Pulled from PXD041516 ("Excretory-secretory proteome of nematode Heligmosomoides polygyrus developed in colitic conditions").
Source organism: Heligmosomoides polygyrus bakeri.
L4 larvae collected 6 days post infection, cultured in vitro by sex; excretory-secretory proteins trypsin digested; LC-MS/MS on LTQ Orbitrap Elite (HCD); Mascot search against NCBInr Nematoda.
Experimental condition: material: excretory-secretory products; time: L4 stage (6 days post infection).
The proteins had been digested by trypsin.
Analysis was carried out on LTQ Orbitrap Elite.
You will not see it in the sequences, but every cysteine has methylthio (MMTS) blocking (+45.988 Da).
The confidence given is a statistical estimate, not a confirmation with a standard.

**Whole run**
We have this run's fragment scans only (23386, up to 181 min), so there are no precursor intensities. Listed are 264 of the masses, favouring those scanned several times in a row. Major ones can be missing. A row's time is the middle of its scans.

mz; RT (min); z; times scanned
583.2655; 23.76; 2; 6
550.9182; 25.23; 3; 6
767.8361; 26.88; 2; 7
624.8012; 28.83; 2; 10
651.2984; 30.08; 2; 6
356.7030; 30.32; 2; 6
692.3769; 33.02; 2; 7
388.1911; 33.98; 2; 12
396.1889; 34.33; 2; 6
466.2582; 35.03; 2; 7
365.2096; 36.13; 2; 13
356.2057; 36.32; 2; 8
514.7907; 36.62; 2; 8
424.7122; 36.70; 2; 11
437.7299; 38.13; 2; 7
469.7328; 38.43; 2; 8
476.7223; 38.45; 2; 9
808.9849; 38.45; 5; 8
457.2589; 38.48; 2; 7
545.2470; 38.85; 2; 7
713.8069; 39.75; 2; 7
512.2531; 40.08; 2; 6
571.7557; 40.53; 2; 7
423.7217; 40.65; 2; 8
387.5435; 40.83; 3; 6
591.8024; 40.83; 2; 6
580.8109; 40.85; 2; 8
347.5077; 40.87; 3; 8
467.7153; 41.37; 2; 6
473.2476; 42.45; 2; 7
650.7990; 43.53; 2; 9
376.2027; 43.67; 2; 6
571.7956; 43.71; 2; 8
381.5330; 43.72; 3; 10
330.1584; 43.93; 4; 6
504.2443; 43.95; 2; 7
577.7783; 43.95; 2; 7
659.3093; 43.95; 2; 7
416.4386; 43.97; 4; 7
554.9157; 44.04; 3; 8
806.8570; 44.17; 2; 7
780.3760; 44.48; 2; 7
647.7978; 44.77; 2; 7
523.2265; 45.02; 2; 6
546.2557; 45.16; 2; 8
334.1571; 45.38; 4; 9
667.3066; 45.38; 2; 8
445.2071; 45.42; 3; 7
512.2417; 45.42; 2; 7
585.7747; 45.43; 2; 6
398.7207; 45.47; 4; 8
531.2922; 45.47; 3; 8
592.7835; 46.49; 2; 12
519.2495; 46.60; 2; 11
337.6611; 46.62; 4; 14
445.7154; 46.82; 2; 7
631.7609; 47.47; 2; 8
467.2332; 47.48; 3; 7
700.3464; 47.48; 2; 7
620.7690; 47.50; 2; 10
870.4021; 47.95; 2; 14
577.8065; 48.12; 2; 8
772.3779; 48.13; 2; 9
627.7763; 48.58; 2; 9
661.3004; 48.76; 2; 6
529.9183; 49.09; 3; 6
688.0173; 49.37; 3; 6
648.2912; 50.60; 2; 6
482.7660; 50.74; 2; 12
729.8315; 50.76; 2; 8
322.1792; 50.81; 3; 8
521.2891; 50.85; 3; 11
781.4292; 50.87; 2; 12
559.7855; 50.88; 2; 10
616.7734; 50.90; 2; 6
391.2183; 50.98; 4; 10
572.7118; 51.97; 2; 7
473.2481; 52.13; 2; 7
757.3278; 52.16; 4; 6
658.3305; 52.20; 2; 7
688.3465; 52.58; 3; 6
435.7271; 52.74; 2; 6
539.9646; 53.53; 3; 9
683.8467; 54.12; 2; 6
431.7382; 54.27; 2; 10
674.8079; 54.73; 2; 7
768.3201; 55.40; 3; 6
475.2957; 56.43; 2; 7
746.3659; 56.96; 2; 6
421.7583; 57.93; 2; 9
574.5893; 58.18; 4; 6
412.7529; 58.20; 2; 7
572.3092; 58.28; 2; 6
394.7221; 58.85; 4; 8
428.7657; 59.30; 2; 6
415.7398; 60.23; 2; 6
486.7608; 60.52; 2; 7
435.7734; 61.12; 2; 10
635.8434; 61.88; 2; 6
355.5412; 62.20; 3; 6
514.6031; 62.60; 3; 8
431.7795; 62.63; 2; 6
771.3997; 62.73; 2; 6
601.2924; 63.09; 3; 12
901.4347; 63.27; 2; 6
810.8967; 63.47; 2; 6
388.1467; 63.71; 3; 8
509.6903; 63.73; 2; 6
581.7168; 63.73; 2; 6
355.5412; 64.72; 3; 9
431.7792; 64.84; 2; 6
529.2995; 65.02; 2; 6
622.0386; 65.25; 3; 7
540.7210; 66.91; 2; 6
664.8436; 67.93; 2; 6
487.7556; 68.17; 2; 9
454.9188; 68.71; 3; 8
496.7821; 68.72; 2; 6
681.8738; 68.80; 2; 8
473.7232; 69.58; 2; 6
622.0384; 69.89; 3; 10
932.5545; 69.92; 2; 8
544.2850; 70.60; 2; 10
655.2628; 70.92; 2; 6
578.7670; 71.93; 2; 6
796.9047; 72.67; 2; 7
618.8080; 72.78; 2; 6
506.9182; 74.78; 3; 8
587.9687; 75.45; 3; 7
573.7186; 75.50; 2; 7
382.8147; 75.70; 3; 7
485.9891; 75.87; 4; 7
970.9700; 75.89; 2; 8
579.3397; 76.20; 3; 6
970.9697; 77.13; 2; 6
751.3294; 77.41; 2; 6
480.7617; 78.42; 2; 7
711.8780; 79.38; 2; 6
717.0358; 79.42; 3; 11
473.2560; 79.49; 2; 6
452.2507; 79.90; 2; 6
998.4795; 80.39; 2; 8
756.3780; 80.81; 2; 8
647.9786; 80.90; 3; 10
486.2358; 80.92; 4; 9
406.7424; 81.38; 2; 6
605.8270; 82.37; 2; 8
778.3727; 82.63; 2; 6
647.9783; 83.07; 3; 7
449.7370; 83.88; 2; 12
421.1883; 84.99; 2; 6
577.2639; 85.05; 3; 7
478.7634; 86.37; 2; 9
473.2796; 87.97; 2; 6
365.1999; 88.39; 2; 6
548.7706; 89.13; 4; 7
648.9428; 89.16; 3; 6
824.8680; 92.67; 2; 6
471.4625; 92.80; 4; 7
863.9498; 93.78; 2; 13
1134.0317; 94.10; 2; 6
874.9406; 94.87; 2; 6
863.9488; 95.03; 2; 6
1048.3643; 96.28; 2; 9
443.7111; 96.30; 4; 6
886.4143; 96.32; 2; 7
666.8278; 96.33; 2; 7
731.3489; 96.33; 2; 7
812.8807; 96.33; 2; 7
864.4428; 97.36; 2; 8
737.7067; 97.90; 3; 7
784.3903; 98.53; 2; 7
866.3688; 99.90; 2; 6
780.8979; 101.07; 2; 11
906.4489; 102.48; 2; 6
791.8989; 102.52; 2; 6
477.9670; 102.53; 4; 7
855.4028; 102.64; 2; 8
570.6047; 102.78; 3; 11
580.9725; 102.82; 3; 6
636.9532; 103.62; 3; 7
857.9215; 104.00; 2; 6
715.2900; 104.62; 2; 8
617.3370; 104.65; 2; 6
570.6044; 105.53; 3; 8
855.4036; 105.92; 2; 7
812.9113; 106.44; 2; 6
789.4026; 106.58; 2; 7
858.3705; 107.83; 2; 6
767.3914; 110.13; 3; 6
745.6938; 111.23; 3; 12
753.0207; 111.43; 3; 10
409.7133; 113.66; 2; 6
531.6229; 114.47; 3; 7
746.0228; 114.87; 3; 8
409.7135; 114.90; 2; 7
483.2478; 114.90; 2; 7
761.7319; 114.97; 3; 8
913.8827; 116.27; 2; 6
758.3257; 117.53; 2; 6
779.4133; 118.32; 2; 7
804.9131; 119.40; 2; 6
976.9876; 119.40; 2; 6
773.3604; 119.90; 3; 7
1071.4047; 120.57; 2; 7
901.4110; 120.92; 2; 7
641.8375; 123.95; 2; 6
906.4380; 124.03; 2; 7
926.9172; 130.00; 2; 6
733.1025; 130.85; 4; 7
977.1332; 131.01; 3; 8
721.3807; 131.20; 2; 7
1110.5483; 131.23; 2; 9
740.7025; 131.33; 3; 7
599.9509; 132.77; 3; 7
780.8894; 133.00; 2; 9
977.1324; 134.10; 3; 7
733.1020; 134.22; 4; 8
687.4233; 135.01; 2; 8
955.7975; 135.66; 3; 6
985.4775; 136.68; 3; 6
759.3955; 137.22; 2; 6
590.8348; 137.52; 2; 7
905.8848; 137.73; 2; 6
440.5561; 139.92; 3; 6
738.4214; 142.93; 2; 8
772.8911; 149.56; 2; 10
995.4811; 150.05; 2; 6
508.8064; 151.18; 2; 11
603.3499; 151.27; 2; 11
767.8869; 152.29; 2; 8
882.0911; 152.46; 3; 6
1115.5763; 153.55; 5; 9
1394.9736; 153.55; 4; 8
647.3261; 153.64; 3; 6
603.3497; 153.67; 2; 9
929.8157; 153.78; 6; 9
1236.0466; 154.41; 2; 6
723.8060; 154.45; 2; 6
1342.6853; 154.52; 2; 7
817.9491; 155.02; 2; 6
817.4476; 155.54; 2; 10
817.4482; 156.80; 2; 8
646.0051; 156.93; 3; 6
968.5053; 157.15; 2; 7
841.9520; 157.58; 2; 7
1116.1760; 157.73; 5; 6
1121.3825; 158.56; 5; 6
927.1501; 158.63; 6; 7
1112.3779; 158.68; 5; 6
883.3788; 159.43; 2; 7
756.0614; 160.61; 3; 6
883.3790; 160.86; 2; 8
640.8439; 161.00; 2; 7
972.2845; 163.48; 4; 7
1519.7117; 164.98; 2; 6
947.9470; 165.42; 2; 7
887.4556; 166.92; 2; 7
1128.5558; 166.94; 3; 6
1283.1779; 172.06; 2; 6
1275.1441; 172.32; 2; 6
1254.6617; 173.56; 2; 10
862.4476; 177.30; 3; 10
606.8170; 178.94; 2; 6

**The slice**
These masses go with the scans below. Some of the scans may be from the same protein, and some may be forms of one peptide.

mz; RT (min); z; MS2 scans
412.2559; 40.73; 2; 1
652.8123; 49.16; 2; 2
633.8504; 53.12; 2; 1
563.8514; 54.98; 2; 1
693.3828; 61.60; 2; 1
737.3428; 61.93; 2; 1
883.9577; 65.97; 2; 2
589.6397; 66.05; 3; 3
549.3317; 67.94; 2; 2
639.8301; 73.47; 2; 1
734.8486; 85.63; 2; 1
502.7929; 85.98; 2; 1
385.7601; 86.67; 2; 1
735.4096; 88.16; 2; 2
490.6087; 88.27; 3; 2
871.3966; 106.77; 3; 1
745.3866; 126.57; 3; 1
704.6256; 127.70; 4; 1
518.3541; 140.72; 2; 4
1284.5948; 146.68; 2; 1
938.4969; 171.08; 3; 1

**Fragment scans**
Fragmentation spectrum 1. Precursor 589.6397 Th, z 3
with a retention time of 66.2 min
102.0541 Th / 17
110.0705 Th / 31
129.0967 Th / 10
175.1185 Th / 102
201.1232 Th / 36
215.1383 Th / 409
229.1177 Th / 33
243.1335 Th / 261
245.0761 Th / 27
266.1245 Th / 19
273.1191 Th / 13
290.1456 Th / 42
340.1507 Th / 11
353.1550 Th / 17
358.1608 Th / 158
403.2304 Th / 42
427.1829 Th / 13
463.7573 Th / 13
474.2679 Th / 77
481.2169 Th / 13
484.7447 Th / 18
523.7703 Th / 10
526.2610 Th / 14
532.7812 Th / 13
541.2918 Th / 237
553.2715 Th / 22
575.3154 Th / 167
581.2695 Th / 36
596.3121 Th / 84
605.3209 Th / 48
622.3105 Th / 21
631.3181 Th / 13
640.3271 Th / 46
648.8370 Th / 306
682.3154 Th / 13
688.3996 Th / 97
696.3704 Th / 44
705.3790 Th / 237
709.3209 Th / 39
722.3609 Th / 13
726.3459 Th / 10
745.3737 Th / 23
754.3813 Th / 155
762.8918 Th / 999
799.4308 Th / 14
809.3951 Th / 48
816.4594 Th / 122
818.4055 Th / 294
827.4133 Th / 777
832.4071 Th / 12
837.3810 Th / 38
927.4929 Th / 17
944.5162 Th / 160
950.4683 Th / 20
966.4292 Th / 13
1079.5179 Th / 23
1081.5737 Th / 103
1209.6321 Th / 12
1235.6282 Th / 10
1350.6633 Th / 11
Best hit: IEDLSQHQQLTAIDR, high
Protein: NAC-A/B domain-containing protein (HPBE_LOCUS7020, A0A183FJ63)
Identified fragments:
imm E: 102.0541
imm H: 110.0705
y1+: 175.1185
int(LS): 201.1232
a2+: 215.1383
int(DL): 229.1177
b2+: 243.1335
int(ED): 245.0761
int(QH): 266.1245
y2-NH3+: 273.1191
y2+: 290.1456
b3-H2O+: 340.1507
int(SQH): 353.1550
b3+: 358.1608
y3+: 403.2304
y8-H2O++: 463.7573
y4+: 474.2679
int(SQHQ): 481.2169
y9-NH3++: 532.7812
y9++: 541.2918
y5+: 575.3154
y10-H2O++: 596.3121
y10++: 605.3209
y11-NH3++: 640.3271
y11++: 648.8370
y6+: 688.3996
y12-H2O++: 696.3704
y12++: 705.3790
y13-NH3++: 754.3813
y13++: 762.8918
y7-NH3+: 799.4308
y7+: 816.4594
y14-H2O++: 818.4055
y14++: 827.4133
y8-NH3+: 927.4929
y8+: 944.5162
b9+: 1079.5179
y9+: 1081.5737
y10+: 1209.6321

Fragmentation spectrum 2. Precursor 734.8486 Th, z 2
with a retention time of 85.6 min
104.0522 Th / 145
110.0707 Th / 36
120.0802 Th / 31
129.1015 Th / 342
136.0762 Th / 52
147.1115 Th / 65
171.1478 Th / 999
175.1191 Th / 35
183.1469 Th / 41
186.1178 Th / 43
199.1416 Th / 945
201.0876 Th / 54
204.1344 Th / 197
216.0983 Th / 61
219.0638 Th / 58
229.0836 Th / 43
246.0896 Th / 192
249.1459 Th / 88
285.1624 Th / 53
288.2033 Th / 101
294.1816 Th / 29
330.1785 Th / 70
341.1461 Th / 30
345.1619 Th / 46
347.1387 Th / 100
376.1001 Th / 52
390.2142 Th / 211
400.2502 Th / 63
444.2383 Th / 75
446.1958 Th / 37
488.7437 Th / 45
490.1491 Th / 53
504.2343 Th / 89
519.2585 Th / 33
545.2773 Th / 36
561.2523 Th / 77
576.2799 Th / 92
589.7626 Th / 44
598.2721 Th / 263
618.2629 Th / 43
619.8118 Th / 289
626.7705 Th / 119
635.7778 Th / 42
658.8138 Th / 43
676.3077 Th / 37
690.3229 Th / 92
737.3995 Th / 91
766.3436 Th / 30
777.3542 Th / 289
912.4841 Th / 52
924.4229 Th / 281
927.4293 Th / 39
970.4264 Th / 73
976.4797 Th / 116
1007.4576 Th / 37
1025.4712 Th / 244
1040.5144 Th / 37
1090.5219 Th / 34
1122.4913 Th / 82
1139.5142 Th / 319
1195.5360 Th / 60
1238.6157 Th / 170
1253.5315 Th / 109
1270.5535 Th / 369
Best hit: VVMNTFSNGEWGK, high
Protein: Galectin (A0A8L8KMH7)
Identified fragments:
imm M: 104.0522
imm F: 120.0802
y1-H2O+: 129.1015
y1+: 147.1115
a2+: 171.1478
b2+: 199.1416
y2+: 204.1344
int(NT): 216.0983
int(MN): 246.0896
int(VMN): 345.1619
int(MNT): 347.1387
y3+: 390.2142
y9-H2O++: 504.2343
y4+: 519.2585
b5+: 545.2773
y10-H2O++: 561.2523
y5+: 576.2799
y11-H2O++: 626.7705
y11++: 635.7778
y12-H2O++: 676.3077
y6+: 690.3229
y7+: 777.3542
y8+: 924.4229
y9-H2O+: 1007.4576
y9+: 1025.4712
y10-NH3+: 1122.4913
y10+: 1139.5142
y11-NH3+: 1253.5315
y11+: 1270.5535

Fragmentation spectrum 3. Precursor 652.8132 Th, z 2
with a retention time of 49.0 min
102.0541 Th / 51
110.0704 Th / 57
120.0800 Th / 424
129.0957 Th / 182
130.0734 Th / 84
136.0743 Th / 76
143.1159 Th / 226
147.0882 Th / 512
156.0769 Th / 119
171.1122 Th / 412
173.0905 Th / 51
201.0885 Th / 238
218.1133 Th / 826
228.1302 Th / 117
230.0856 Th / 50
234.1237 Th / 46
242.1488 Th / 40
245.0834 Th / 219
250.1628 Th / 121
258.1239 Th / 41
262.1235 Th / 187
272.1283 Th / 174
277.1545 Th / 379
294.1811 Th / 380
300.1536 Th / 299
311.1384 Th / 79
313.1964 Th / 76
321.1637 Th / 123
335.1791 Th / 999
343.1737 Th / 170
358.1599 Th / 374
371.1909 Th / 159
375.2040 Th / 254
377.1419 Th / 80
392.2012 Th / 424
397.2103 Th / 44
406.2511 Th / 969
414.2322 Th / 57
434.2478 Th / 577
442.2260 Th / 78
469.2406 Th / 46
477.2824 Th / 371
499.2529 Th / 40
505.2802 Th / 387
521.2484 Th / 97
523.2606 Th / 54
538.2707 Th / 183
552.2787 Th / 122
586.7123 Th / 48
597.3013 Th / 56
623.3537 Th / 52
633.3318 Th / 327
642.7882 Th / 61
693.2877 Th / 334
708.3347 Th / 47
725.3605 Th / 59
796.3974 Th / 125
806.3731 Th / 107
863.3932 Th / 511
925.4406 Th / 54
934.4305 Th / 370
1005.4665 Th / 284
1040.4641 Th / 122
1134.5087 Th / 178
Best hit: VAEAAGLGDQMDK, high
Protein: NAC-A/B domain-containing protein (HPBE_LOCUS7020, A0A183FJ63)
Identified fragments:
imm E: 102.0541
a2+: 143.1159
b2+: 171.1122
int(AGL): 242.1488
b3+: 300.1536
b4+: 371.1909
a5+: 414.2322
b5+: 442.2260
b6+: 499.2529
y4+: 521.2484
y6+: 693.2877
y7+: 806.3731
y8+: 863.3932
y9+: 934.4305
y10+: 1005.4665
y11+: 1134.5087

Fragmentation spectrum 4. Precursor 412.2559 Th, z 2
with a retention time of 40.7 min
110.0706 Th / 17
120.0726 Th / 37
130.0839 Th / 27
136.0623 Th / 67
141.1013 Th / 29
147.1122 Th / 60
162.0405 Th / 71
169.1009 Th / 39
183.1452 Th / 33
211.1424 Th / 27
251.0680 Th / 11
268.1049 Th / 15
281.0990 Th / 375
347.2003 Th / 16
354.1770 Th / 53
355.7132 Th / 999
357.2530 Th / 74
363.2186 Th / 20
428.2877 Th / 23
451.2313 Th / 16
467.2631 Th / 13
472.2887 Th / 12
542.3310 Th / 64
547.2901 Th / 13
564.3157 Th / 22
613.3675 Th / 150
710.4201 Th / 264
Best hit: IPANAPLK, high
Protein: peptidylprolyl isomerase (A0A183F8D9)
Identified fragments:
y1-NH3+: 130.0839
y1+: 147.1122
b2+: 211.1424
y7-NH3++: 347.2003
int(PANA): 354.1770
y7++: 355.7132
y3+: 357.2530
y4+: 428.2877
int(PANAP): 451.2313
b5+: 467.2631
y5+: 542.3310
b6-NH3+: 547.2901
b6+: 564.3157
y6+: 613.3675
y7+: 710.4201

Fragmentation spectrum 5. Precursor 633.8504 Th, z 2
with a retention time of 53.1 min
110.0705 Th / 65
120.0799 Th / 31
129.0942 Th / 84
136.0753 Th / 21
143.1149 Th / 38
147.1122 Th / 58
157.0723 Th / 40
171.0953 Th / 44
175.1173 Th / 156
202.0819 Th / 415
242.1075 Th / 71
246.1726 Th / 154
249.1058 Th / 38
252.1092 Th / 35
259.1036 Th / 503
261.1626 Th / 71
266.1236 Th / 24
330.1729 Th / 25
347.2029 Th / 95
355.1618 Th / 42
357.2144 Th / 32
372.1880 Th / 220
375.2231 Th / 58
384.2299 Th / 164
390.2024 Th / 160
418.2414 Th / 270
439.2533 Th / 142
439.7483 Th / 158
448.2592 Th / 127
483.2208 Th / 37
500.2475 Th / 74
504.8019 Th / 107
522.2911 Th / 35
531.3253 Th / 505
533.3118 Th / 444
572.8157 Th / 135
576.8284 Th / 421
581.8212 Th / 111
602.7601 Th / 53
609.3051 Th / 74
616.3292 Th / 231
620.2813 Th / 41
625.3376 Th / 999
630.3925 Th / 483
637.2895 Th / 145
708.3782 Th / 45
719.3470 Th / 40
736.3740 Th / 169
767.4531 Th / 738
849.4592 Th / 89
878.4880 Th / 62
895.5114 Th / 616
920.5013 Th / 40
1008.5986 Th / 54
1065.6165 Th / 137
Best hit: NSGIQHVIATAR, high
Protein: NAD(P)-binding protein (HPBE_LOCUS7101, A0A183FJC2)
Identified fragments:
imm H: 110.0705
y1+: 175.1173
b2+: 202.0819
b3+: 259.1036
int(QH): 266.1236
y3+: 347.2029
b4-NH3+: 355.1618
int(IATA): 357.2144
b4+: 372.1880
y7-H2O++: 375.2231
y7++: 384.2299
y4+: 418.2414
y8-H2O++: 439.2533
y8-NH3++: 439.7483
y8++: 448.2592
b5-NH3+: 483.2208
b5+: 500.2475
y9++: 504.8019
y5+: 531.3253
y10++: 533.3118
y11++: 576.8284
b6-NH3+: 620.2813
precursor-NH3++: 625.3376
y6+: 630.3925
a7+: 708.3782
b7-NH3+: 719.3470
b7+: 736.3740
y7+: 767.4531
b8+: 849.4592
y8-NH3+: 878.4880
y8+: 895.5114
b9+: 920.5013
y9+: 1008.5986
y10+: 1065.6165

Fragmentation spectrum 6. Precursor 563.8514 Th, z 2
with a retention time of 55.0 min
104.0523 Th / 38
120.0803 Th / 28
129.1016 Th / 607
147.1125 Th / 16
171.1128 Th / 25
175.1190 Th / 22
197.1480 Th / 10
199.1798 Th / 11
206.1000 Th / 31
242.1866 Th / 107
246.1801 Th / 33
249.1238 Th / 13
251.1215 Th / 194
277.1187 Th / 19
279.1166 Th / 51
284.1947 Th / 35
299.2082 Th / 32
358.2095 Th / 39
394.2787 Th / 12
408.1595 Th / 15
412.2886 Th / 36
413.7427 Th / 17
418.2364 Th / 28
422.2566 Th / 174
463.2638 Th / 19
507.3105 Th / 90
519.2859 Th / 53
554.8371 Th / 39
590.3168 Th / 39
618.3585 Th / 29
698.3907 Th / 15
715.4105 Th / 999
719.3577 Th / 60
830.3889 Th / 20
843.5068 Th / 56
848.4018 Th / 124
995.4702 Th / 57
Best hit: LGLKPVTGVSR, high
Protein: NAC-A/B domain-containing protein (HPBE_LOCUS7020, A0A183FJ63)
Identified fragments:
b2+: 171.1128
y1+: 175.1190
int(LK): 242.1866
b3+: 284.1947
int(GLK): 299.2082
y7++: 358.2095
b4-H2O+: 394.2787
b4+: 412.2886
y8-NH3++: 413.7427
y4+: 418.2364
y8++: 422.2566
y10++: 507.3105
y5+: 519.2859
y6+: 618.3585
y7-NH3+: 698.3907
y7+: 715.4105
y8+: 843.5068

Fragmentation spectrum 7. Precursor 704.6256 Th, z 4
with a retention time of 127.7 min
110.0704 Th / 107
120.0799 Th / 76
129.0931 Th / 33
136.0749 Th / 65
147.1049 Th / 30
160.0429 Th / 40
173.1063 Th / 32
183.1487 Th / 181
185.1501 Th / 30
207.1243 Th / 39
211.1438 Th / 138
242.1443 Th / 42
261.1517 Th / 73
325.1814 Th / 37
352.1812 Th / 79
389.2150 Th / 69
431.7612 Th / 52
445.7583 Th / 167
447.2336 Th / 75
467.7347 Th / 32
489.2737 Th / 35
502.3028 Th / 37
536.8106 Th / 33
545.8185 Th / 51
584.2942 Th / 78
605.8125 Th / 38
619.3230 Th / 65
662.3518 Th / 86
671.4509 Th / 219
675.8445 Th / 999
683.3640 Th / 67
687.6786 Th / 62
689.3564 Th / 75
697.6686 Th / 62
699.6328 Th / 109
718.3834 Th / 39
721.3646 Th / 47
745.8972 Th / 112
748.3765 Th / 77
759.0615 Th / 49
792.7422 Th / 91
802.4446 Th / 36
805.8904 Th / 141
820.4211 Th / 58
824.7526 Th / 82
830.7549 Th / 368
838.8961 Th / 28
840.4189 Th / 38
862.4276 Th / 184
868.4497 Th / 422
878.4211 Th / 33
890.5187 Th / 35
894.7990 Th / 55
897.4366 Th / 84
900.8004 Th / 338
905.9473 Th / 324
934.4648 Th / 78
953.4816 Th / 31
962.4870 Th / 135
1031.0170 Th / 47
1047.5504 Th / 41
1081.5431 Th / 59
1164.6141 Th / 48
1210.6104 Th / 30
Best hit: LPLNTITHLSIDGDLYLNHVHWGGK at M+2, high
Protein: Galectin (A0A8L8KMH7)
Identified fragments:
imm H: 110.0704
imm Y: 136.0749
a2+: 183.1487
b2+: 211.1438
b8++: 445.7583
y4+: 447.2336
y8++: 467.7347
b9++: 502.3028
b10-H2O++: 536.8106
b10++: 545.8185
y5+: 584.2942
y10++: 605.8125
y11++: 662.3518
y6+: 683.3640
y18+++: 687.6786
y19+++: 721.3646
b14++: 745.8972
y13++: 748.3765
y20+++: 759.0615
y21+++: 792.7422
b15++: 802.4446
y14++: 805.8904
y7+: 820.4211
y22+++: 830.7549
y15++: 862.4276
y23+++: 868.4497
b8+: 890.5187
y16-NH3++: 897.4366
y24+++: 900.8004
y16++: 905.9473
y8+: 934.4648
y17-H2O++: 953.4816
y17++: 962.4870
y18++: 1031.0170
y9+: 1047.5504
y19++: 1081.5431
y10+: 1210.6104

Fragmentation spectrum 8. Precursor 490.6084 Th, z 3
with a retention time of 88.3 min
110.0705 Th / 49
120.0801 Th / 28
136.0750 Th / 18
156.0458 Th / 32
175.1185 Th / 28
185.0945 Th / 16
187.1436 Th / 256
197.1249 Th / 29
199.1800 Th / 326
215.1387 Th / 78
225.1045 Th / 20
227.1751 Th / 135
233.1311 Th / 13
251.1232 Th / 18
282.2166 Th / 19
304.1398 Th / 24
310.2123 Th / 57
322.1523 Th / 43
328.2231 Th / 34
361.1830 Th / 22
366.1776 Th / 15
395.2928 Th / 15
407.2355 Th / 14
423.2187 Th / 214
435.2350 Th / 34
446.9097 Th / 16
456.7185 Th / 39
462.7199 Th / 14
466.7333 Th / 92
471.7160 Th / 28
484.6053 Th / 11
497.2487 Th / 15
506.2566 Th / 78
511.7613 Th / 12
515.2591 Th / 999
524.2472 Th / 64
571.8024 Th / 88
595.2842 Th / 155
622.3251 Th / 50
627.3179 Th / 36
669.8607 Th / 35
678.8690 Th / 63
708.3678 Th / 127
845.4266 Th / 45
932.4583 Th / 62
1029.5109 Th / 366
Best hit: ILTIPSHLAYGER, high
Protein: peptidylprolyl isomerase (A0A183F8D9)
Identified fragments:
imm H: 110.0705
imm Y: 136.0750
y1+: 175.1185
int(LT-CO): 187.1436
a2+: 199.1800
int(LT): 215.1387
b2+: 227.1751
int(PSH-H2O): 304.1398
b3-H2O+: 310.2123
int(PSH): 322.1523
b3+: 328.2231
y3+: 361.1830
y7++: 423.2187
int(IPSH): 435.2350
y8++: 466.7333
precursor-H2O+++: 484.6053
y9-H2O++: 506.2566
y9++: 515.2591
y4+: 524.2472
y10++: 571.8024
y5+: 595.2842
y11++: 622.3251
y12-H2O++: 669.8607
y12++: 678.8690
y6+: 708.3678
y7+: 845.4266
y8+: 932.4583
y9+: 1029.5109

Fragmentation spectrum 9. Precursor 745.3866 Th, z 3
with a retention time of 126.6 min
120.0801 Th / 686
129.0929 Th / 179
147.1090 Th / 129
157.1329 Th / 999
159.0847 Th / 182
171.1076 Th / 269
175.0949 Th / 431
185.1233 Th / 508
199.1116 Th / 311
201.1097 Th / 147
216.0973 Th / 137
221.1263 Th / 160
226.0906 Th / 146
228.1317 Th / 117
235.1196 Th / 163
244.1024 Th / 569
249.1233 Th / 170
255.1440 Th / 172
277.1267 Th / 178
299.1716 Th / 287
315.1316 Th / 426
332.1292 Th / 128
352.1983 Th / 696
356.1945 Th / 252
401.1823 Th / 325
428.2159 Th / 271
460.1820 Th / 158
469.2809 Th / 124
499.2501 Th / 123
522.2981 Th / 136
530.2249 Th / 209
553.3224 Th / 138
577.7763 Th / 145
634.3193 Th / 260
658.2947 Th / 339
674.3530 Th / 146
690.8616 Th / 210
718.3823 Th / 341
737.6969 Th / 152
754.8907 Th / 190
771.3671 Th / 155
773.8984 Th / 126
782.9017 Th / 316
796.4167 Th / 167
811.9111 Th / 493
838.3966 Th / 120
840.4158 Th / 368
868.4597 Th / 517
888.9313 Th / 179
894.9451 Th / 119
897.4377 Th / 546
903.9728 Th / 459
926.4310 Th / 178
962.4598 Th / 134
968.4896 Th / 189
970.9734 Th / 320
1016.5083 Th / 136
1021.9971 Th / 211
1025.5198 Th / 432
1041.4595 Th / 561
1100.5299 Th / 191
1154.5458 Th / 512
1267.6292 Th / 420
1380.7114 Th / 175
Best hit: AINEALNQLLIDEEDHAGLR, high
Protein: Clathrin heavy chain (A0A8L8KVJ1)
Identified fragments:
a2+: 157.1329
b3+: 299.1716
int(NEA): 315.1316
int(LNQ): 356.1945
b4+: 428.2159
int(LNQL): 469.2809
b5+: 499.2501
y5+: 553.3224
y10++: 577.7763
y11++: 634.3193
y12++: 690.8616
y13++: 754.8907
y14++: 811.9111
y15++: 868.4597
y16++: 903.9728
y8+: 926.4310
y17++: 968.4896
y18-H2O++: 1016.5083
b19-NH3++: 1021.9971
y18++: 1025.5198
y9+: 1041.4595
y10+: 1154.5458
y11+: 1267.6292
y12+: 1380.7114

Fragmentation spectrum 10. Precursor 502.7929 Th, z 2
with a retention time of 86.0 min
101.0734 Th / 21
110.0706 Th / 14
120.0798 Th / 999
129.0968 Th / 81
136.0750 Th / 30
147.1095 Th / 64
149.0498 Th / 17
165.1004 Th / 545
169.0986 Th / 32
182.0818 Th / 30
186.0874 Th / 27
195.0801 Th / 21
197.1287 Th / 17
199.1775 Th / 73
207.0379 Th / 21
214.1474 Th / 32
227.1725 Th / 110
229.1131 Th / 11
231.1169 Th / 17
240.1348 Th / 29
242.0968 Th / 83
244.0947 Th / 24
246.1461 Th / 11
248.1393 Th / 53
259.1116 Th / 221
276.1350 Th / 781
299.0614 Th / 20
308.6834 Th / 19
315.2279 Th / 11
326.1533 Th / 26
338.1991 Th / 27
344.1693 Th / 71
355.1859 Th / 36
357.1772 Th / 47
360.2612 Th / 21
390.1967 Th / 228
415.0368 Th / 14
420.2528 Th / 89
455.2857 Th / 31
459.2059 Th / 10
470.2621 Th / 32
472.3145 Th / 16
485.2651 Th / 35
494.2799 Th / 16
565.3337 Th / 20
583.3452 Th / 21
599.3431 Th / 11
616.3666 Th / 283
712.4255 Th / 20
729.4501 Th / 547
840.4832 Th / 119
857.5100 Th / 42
Best hit: FQIIIDQK, fairly high
Protein: Galectin (A0A8L8KMH7)
Identified fragments:
imm F: 120.0798
int(DQ): 244.0947
a2+: 248.1393
b2-NH3+: 259.1116
b2+: 276.1350
y5++: 308.6834
int(IDQ): 357.1772
y3+: 390.1967
y7-H2O++: 420.2528
int(IIID): 455.2857
int(IIDQ): 470.2621
y4-H2O+: 485.2651
precursor-NH3++: 494.2799
y5-NH3+: 599.3431
y5+: 616.3666
y6-NH3+: 712.4255
y6+: 729.4501
y7-NH3+: 840.4832
y7+: 857.5100

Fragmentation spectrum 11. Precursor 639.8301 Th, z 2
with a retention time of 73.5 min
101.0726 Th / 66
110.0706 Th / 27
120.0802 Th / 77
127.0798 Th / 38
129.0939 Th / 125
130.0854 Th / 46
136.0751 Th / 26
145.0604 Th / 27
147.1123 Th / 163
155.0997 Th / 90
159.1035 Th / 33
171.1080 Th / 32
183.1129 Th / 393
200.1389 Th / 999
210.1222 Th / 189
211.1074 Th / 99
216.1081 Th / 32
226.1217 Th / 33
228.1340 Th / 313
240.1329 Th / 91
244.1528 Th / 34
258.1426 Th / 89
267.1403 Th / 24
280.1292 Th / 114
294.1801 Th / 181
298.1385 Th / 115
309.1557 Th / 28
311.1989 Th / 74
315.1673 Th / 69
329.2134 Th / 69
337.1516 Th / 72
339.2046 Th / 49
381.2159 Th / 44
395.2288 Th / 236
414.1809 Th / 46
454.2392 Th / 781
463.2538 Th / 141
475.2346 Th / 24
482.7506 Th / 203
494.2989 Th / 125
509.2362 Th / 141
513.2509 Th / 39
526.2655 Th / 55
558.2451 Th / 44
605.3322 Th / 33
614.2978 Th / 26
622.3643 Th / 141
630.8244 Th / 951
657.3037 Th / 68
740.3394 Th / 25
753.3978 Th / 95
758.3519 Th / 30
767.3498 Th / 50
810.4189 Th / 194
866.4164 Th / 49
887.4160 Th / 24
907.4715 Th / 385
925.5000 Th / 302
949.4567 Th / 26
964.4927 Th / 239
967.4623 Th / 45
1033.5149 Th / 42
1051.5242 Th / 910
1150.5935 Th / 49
Best hit: QVSGPGMQVTFK, high
Protein: SCP domain-containing protein (HPBE_LOCUS4590, A0A3P8APZ8)
Identified fragments:
a1+: 101.0726
imm F: 120.0802
y1-NH3+: 130.0854
int(SG): 145.0604
y1+: 147.1123
a2+: 200.1389
b2-H2O+: 210.1222
b2-NH3+: 211.1074
b2+: 228.1340
y2+: 294.1801
b3-NH3+: 298.1385
b3+: 315.1673
y3+: 395.2288
int(PGMQ): 414.1809
y8++: 454.2392
y9++: 482.7506
y4+: 494.2989
b6-NH3+: 509.2362
int(PGMQV): 513.2509
b6+: 526.2655
y5-NH3+: 605.3322
int(PGMQVT): 614.2978
precursor-H2O++: 630.8244
b7+: 657.3037
y6+: 753.3978
b8-H2O+: 767.3498
y7+: 810.4189
b9-H2O+: 866.4164
y8+: 907.4715
y9+: 964.4927
b10-H2O+: 967.4623
y10-H2O+: 1033.5149
y10+: 1051.5242
y11+: 1150.5935

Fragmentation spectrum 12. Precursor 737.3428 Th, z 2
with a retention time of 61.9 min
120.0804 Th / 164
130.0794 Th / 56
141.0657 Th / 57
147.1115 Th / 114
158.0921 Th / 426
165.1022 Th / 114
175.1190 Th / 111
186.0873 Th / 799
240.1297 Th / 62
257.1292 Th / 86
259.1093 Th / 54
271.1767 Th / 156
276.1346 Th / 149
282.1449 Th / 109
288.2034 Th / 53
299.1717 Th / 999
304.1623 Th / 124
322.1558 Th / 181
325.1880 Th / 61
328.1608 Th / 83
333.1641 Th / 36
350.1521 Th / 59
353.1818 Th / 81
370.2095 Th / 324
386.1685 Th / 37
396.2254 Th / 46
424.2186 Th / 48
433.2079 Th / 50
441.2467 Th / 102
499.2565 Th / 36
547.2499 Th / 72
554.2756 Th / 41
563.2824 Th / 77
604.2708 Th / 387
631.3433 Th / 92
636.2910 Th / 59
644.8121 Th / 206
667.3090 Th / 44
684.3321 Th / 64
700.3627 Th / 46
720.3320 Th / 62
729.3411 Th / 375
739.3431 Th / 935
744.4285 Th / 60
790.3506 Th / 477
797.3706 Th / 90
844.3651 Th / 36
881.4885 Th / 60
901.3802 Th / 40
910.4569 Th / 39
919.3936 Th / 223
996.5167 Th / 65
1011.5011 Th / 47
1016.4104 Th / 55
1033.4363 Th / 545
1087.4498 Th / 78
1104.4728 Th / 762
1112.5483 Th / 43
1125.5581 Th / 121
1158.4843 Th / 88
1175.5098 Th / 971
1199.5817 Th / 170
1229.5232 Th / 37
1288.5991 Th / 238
Best hit: NALAANEWGNEER, high
Protein: Galectin (A0A8L8KMH7)
Identified fragments:
a2+: 158.0921
y1+: 175.1190
b2+: 186.0873
a3+: 271.1767
b3-NH3+: 282.1449
b3+: 299.1717
y2+: 304.1623
b4-NH3+: 353.1818
b4+: 370.2095
int(AANE): 386.1685
b5-NH3+: 424.2186
y3+: 433.2079
b5+: 441.2467
y4+: 547.2499
y5+: 604.2708
y11-NH3++: 636.2910
b7-NH3+: 667.3090
b7+: 684.3321
y6+: 790.3506
y7-H2O+: 901.3802
y7+: 919.3936
y8-NH3+: 1016.4104
y8+: 1033.4363
y9-NH3+: 1087.4498
y9+: 1104.4728
y10-NH3+: 1158.4843
y10+: 1175.5098
y11+: 1288.5991

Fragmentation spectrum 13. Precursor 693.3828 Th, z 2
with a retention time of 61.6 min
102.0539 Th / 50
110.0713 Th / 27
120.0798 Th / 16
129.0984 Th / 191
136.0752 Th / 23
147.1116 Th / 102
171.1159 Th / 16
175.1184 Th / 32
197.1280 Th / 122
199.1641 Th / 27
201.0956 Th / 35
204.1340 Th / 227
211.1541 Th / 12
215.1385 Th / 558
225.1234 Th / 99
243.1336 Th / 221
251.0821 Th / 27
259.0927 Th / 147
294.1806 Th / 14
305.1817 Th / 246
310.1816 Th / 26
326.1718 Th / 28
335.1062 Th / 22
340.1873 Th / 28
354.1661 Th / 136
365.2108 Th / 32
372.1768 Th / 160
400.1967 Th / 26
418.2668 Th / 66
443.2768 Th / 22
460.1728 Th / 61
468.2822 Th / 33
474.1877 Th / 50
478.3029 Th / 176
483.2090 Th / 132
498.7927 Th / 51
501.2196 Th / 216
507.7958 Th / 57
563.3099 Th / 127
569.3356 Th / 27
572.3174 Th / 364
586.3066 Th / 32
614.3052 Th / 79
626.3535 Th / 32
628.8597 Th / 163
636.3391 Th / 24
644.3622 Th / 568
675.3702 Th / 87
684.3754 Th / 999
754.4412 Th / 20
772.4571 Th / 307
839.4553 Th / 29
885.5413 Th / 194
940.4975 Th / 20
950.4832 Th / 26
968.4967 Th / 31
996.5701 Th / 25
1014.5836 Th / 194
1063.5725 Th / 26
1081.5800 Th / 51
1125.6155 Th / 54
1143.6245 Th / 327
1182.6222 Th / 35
Best hit: EIEELKPEITGK, high
Protein: Small ribosomal subunit protein RACK1 (HPBE_LOCUS21684, A0A183GGR0)
Identified fragments:
a1+: 102.0539
y1+: 147.1116
y2+: 204.1340
a2+: 215.1385
b2-H2O+: 225.1234
b2+: 243.1336
int(EE): 259.0927
y3+: 305.1817
int(PEI): 340.1873
b3-H2O+: 354.1661
b3+: 372.1768
y4+: 418.2668
y8++: 443.2768
int(ELKP): 468.2822
b4-H2O+: 483.2090
y9-H2O++: 498.7927
b4+: 501.2196
y9++: 507.7958
y10-H2O++: 563.3099
y10++: 572.3174
a5+: 586.3066
b5+: 614.3052
y6-H2O+: 626.3535
y11++: 628.8597
y6+: 644.3622
precursor-H2O++: 684.3754
y7-H2O+: 754.4412
y7+: 772.4571
b7+: 839.4553
y8+: 885.5413
a8+: 940.4975
b8-H2O+: 950.4832
b8+: 968.4967
y9-H2O+: 996.5701
y9+: 1014.5836
b9-H2O+: 1063.5725
b9+: 1081.5800
y10-H2O+: 1125.6155
y10+: 1143.6245
b10+: 1182.6222

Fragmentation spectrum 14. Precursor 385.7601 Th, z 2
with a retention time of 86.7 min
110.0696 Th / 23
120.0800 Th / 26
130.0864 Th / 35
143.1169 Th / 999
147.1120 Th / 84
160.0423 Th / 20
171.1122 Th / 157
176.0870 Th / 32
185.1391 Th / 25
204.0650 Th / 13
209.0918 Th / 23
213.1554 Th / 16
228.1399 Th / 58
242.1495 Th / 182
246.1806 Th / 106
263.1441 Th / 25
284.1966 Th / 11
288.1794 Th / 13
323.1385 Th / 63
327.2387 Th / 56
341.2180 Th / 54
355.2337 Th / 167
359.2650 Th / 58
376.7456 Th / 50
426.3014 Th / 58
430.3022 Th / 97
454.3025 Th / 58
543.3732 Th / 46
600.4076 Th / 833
Best hit: GIGLALVK, high
Protein: NAD(P)-binding protein (HPBE_LOCUS7101, A0A183FJC2)
Identified fragments:
y1-NH3+: 130.0864
a2+: 143.1169
y1+: 147.1120
b2+: 171.1122
int(GLA): 242.1495
y2+: 246.1806
int(IGL): 284.1966
b4+: 341.2180
int(IGLA): 355.2337
y3+: 359.2650
y4+: 430.3022
y6+: 600.4076

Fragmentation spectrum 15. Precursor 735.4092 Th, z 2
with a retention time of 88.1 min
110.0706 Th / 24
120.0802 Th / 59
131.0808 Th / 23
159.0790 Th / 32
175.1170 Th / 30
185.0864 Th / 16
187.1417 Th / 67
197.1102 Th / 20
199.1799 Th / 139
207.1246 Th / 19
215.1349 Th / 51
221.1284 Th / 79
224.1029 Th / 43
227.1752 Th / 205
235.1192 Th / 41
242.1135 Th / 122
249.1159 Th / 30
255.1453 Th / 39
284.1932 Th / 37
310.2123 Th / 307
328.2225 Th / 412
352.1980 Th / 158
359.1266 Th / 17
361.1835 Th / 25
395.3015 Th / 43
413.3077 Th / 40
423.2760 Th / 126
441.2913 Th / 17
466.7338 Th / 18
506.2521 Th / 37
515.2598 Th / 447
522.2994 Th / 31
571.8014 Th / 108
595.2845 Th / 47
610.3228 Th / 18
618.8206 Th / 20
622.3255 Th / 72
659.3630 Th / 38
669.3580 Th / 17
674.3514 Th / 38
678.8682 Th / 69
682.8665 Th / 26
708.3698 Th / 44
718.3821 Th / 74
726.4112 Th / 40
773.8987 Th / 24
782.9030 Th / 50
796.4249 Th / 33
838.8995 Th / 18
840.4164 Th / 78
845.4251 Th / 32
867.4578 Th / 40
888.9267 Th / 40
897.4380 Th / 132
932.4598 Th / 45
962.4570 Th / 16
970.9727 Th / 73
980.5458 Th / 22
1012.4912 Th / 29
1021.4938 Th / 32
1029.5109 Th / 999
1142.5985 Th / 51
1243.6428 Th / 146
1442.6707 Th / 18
Same neutral mass as scan 8, at another charge and at about the same time. Shared peaks include scan 8's y7+, y8+, y8++, y9+, y9++, y10++, y11++ and y12++.
Best hit: ILTIPSHLAYGER, high
Protein: peptidylprolyl isomerase (A0A183F8D9)
Identified fragments:
imm H: 110.0706
y1+: 175.1170
a2+: 199.1799
b2+: 227.1752
b3-H2O+: 310.2123
b3+: 328.2225
y3+: 361.1835
y8++: 466.7338
y9-H2O++: 506.2521
y9++: 515.2598
y10++: 571.8014
y5+: 595.2845
y11++: 622.3255
y12++: 678.8682
y6+: 708.3698
precursor-H2O++: 726.4112
y7+: 845.4251
y8+: 932.4598
y9-NH3+: 1012.4912
y9+: 1029.5109
y10+: 1142.5985
y11+: 1243.6428

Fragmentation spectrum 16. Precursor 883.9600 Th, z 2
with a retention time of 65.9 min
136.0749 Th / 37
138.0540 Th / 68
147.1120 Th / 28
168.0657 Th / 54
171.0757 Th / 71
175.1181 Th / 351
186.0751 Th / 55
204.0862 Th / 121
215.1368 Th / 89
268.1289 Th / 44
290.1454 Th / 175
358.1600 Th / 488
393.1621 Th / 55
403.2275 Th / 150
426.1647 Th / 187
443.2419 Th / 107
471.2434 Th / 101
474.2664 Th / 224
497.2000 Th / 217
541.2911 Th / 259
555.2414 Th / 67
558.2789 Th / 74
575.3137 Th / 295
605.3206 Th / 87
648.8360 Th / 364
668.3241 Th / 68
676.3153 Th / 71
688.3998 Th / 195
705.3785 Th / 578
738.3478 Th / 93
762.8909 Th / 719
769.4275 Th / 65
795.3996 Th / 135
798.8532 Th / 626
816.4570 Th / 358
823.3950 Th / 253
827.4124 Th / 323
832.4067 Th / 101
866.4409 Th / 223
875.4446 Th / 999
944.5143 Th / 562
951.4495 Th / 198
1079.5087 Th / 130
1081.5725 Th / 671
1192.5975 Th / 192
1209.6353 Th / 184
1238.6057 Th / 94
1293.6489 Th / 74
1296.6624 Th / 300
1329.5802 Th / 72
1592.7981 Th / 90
Same neutral mass as scan 1, at another charge and at about the same time. Recurring here: scan 1's y9+, y9++, y10+, y10++, y11++, y12++, y13++ and y14++.
Best hit: IEDLSQHQQLTAIDR, fairly high
Protein: NAC-A/B domain-containing protein (HPBE_LOCUS7020, A0A183FJ63)
Identified fragments:
y1+: 175.1181
a2+: 215.1368
y2+: 290.1454
b3+: 358.1600
y3+: 403.2275
b4+: 471.2434
y4+: 474.2664
y9++: 541.2911
b5+: 558.2789
y5+: 575.3137
y10++: 605.3206
y11++: 648.8360
b6-H2O+: 668.3241
y6+: 688.3998
y12++: 705.3785
y13++: 762.8909
a7+: 795.3996
y7+: 816.4570
b7+: 823.3950
y14++: 827.4124
precursor-NH3++: 875.4446
y8+: 944.5143
b8+: 951.4495
b9+: 1079.5087
y9+: 1081.5725
b10+: 1192.5975
y10+: 1209.6353
b11+: 1293.6489
y11+: 1296.6624
b14+: 1592.7981

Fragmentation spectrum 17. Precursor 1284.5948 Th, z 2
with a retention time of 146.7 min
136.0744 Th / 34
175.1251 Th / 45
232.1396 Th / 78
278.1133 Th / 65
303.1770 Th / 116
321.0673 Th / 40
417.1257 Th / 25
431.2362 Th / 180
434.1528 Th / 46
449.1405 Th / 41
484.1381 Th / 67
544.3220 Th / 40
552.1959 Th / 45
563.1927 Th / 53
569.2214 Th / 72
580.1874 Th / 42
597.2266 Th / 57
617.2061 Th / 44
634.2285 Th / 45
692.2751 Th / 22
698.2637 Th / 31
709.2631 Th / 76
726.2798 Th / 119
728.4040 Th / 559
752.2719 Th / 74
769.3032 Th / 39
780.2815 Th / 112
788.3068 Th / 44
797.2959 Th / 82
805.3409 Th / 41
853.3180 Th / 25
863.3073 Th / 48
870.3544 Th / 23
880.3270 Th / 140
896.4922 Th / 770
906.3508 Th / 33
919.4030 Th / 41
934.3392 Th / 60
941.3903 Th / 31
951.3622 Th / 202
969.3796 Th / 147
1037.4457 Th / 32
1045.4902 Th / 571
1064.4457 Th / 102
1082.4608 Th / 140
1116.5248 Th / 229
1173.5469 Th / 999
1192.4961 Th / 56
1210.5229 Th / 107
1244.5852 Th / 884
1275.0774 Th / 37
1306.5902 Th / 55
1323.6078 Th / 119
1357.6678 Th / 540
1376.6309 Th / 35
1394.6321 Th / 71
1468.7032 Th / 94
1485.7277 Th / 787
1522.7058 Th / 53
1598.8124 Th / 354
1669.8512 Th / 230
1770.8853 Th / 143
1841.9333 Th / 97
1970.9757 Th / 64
Best hit: YNCGLEATAIQLAGACPAPSIQAGR at M+1, high
Protein: SCP domain-containing protein (HPBE_LOCUS4590, A0A3P8APZ8)
Identified fragments:
imm Y: 136.0744
y2+: 232.1396
b2+: 278.1133
y3+: 303.1770
int(NCG): 321.0673
y4+: 431.2362
int(NCGL): 434.1528
y5+: 544.3220
b5-NH3+: 580.1874
y7+: 728.4040
a7+: 769.3032
b7+: 797.2959
b8-H2O+: 880.3270
y9+: 896.4922
a9+: 941.3903
b9-H2O+: 951.3622
b9+: 969.3796
y10+: 1045.4902
b10-H2O+: 1064.4457
b10+: 1082.4608
y11+: 1116.5248
y12+: 1173.5469
b11+: 1210.5229
y13+: 1244.5852
precursor-H2O++: 1275.0774
b12-NH3+: 1306.5902
b12+: 1323.6078
y14+: 1357.6678
b13-H2O+: 1376.6309
b13+: 1394.6321
y15-NH3+: 1468.7032
y15+: 1485.7277
b15+: 1522.7058
y16+: 1598.8124
y17+: 1669.8512
y18+: 1770.8853
y19+: 1841.9333
y20+: 1970.9757

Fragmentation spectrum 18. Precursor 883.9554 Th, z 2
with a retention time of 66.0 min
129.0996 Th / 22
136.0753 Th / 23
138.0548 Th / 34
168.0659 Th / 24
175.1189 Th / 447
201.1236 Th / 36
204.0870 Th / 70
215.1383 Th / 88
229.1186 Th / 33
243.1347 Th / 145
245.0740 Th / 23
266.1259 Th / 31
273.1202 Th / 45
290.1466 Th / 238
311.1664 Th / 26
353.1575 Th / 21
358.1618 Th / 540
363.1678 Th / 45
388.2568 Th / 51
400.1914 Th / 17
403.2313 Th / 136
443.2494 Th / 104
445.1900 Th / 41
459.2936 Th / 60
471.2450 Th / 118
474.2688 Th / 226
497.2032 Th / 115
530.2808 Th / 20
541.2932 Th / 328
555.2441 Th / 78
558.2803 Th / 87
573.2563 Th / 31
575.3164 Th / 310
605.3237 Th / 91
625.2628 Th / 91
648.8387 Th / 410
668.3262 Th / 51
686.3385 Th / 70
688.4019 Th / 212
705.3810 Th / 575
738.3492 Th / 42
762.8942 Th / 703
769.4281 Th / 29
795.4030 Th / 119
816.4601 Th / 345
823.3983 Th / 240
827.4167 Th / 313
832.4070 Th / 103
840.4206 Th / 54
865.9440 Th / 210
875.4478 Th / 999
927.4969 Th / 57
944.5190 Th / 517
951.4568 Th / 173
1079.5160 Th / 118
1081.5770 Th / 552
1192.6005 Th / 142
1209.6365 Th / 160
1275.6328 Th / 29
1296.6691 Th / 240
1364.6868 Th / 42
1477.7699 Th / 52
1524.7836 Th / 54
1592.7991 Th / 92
Same neutral mass as scan 1, in a different charge state and at about the same time. Recurring here: that scan's y9+, y9++, y10+, y10++, y11++, y12++, y13++ and y14++.
Best hit: IEDLSQHQQLTAIDR, high
Protein: NAC-A/B domain-containing protein (HPBE_LOCUS7020, A0A183FJ63)
Identified fragments:
y1+: 175.1189
int(LS): 201.1236
a2+: 215.1383
int(DL): 229.1186
b2+: 243.1347
int(QH): 266.1259
y2-NH3+: 273.1202
y2+: 290.1466
int(SQH): 353.1575
b3+: 358.1618
y3+: 403.2313
a4+: 443.2494
b4+: 471.2450
y4+: 474.2688
a5+: 530.2808
y9++: 541.2932
b5+: 558.2803
y5+: 575.3164
y10++: 605.3237
y11++: 648.8387
b6-H2O+: 668.3262
b6+: 686.3385
y6+: 688.4019
y12++: 705.3810
y13++: 762.8942
a7+: 795.4030
y7+: 816.4601
b7+: 823.3983
y14++: 827.4167
precursor-NH3++: 875.4478
y8-NH3+: 927.4969
y8+: 944.5190
b8+: 951.4568
b9+: 1079.5160
y9+: 1081.5770
b10+: 1192.6005
y10+: 1209.6365
b11-H2O+: 1275.6328
y11+: 1296.6691
b12+: 1364.6868
b13+: 1477.7699
y13+: 1524.7836
b14+: 1592.7991

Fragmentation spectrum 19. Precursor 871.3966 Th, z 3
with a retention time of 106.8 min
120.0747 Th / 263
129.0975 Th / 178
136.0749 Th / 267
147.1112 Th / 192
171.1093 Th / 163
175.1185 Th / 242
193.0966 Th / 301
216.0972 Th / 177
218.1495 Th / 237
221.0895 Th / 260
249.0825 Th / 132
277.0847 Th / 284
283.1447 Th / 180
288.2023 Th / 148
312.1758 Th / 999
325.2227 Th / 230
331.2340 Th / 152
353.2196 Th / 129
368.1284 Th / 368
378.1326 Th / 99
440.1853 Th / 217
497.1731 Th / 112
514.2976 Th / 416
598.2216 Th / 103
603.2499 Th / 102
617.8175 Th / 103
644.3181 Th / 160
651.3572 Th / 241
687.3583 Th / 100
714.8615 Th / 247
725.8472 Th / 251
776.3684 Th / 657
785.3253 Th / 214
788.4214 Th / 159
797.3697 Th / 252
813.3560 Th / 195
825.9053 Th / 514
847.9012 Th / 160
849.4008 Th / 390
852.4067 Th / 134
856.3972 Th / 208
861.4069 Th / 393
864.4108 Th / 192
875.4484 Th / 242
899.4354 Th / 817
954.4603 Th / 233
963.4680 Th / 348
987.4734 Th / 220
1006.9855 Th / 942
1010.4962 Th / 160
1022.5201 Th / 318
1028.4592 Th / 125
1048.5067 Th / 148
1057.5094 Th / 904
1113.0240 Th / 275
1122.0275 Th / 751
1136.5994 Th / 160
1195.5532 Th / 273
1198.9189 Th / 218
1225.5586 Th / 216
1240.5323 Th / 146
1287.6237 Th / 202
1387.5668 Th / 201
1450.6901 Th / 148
Best hit: unknown

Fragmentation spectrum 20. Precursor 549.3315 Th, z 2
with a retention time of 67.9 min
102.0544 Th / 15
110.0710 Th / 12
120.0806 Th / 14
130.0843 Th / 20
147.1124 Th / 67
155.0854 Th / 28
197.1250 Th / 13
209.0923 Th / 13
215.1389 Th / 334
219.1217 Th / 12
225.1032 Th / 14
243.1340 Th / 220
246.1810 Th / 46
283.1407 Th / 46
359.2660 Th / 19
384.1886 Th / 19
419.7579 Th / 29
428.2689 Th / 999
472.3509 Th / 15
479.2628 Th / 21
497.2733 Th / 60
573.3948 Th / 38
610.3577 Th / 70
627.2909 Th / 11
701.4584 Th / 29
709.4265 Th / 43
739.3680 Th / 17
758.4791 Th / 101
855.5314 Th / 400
Best hit: IEPGQTLIVK, high
Protein: Galectin (A0A8L8KMH7)
Identified fragments:
imm E: 102.0544
y1-NH3+: 130.0843
y1+: 147.1124
a2+: 215.1389
b2+: 243.1340
y2+: 246.1810
int(PGQ): 283.1407
y3+: 359.2660
int(PGQT): 384.1886
y8-NH3++: 419.7579
y8++: 428.2689
y4+: 472.3509
int(PGQTL): 497.2733
y5+: 573.3948
int(PGQTLI): 610.3577
y6+: 701.4584
y7+: 758.4791
y8+: 855.5314

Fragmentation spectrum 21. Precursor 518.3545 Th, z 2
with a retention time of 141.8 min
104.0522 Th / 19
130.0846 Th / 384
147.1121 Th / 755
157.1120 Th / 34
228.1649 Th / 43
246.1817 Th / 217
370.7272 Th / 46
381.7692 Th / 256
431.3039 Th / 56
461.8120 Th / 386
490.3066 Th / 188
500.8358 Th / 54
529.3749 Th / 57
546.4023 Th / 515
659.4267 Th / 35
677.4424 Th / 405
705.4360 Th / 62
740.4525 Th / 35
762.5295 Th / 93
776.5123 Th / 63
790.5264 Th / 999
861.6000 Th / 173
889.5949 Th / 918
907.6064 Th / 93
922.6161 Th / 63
Best hit: no confident match

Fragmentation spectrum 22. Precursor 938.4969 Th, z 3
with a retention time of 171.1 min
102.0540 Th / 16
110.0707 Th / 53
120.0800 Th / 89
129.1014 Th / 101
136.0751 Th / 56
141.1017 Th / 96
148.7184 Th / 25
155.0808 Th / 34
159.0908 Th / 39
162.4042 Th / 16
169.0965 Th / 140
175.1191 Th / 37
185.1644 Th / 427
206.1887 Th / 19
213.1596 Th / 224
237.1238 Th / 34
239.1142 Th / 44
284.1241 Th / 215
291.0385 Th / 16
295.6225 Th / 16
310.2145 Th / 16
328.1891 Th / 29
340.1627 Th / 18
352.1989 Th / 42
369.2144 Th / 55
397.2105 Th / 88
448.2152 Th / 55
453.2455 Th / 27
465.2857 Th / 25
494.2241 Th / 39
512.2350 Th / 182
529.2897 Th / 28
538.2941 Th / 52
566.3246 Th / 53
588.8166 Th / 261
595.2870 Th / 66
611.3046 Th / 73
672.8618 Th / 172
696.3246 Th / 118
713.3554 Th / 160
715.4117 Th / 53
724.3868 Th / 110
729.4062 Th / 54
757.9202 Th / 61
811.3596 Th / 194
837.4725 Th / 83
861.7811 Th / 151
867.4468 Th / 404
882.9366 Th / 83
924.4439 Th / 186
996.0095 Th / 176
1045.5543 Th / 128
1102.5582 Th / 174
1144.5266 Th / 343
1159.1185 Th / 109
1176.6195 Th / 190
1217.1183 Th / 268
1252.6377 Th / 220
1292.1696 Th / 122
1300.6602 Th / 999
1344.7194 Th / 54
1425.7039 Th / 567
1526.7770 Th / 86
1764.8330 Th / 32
Best hit: VLPADLDVLITHTPALGYLDTFGSER, high
Protein: MBL fold metallo-hydrolase (A0A183F8I5)
Identified fragments:
imm E: 102.0540
imm H: 110.0707
imm F: 120.0800
imm Y: 136.0751
int(PA-CO): 141.1017
int(PA): 169.0965
y1+: 175.1191
a2+: 185.1644
b2+: 213.1596
int(TH): 239.1142
int(PAD): 284.1241
b3+: 310.2145
int(LDV): 328.1891
int(THT): 340.1627
int(ITH): 352.1989
int(LPAD): 397.2105
y4+: 448.2152
int(ITHT): 453.2455
int(LITH): 465.2857
int(PADLD): 512.2350
y5+: 595.2870
int(PADLDV): 611.3046
y6+: 696.3246
y13++: 713.3554
b7+: 724.3868
y7+: 811.3596
y16++: 882.9366
y8+: 924.4439
y18++: 996.0095
y19++: 1045.5543
y10+: 1144.5266
y22++: 1217.1183
y23++: 1252.6377
y24-H2O++: 1292.1696
y13+: 1425.7039

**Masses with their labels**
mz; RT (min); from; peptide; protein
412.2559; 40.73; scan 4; IPANAPLK; peptidylprolyl isomerase (A0A183F8D9)
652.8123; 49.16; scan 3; VAEAAGLGDQMDK; NAC-A/B domain-containing protein (A0A183FJ63)
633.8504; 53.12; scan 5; NSGIQHVIATAR; NAD(P)-binding protein (A0A183FJC2)
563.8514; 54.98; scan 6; LGLKPVTGVSR; NAC-A/B domain-containing protein (A0A183FJ63)
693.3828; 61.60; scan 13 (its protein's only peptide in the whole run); EIEELKPEITGK; Small ribosomal subunit protein RACK1 (A0A183GGR0) (rests on one peptide)
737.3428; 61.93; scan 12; NALAANEWGNEER; Galectin (A0A8L8KMH7)
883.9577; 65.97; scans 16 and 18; IEDLSQHQQLTAIDR; NAC-A/B domain-containing protein (A0A183FJ63)
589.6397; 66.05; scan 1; IEDLSQHQQLTAIDR; NAC-A/B domain-containing protein (A0A183FJ63)
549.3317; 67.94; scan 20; IEPGQTLIVK; Galectin (A0A8L8KMH7)
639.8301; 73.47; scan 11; QVSGPGMQVTFK; SCP domain-containing protein (A0A3P8APZ8)
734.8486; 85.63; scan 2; VVMNTFSNGEWGK; Galectin (A0A8L8KMH7)
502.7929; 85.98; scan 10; FQIIIDQK; Galectin (A0A8L8KMH7)
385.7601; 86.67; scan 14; GIGLALVK; NAD(P)-binding protein (A0A183FJC2)
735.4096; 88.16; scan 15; ILTIPSHLAYGER; peptidylprolyl isomerase (A0A183F8D9)
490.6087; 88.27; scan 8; ILTIPSHLAYGER; peptidylprolyl isomerase (A0A183F8D9)
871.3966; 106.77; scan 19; unassigned; -
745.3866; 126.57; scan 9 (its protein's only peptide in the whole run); AINEALNQLLIDEEDHAGLR; Clathrin heavy chain (A0A8L8KVJ1) (rests on one peptide)
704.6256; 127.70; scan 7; LPLNTITHLSIDGDLYLNHVHWGGK at M+2; Galectin (A0A8L8KMH7)
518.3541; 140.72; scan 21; unassigned; -
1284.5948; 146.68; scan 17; YNCGLEATAIQLAGACPAPSIQAGR at M+1; SCP domain-containing protein (A0A3P8APZ8)
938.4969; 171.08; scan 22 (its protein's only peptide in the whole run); VLPADLDVLITHTPALGYLDTFGSER; MBL fold metallo-hydrolase (A0A183F8I5) (rests on one peptide)

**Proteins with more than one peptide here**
- Scans 1, 3, 6, 16 and 18: 3 peptides of NAC-A/B domain-containing protein (HPBE_LOCUS7020, A0A183FJ63). These scans cover residues 45-57, 66-76 and 111-125 of its 193 residues.
- Scans 2, 7, 10, 12 and 20: 5 peptides of Galectin (A0A8L8KMH7). These scans cover residues 6-15, 54-66, 91-98, 107-131 and 191-203 of its 264 residues.
- Scans 4, 8 and 15: 2 peptides of peptidylprolyl isomerase (A0A183F8D9). These scans cover residues 10-22 and 28-35 of its 49 residues.
- Scans 5 and 14: 2 peptides of NAD(P)-binding protein (HPBE_LOCUS7101, A0A183FJC2). These scans cover residues 14-21 and 26-37 of its 441 residues.
- Scans 11 and 17: 2 peptides of SCP domain-containing protein (HPBE_LOCUS4590, A0A3P8APZ8). These scans cover residues 270-294 and 323-334 of its 410 residues.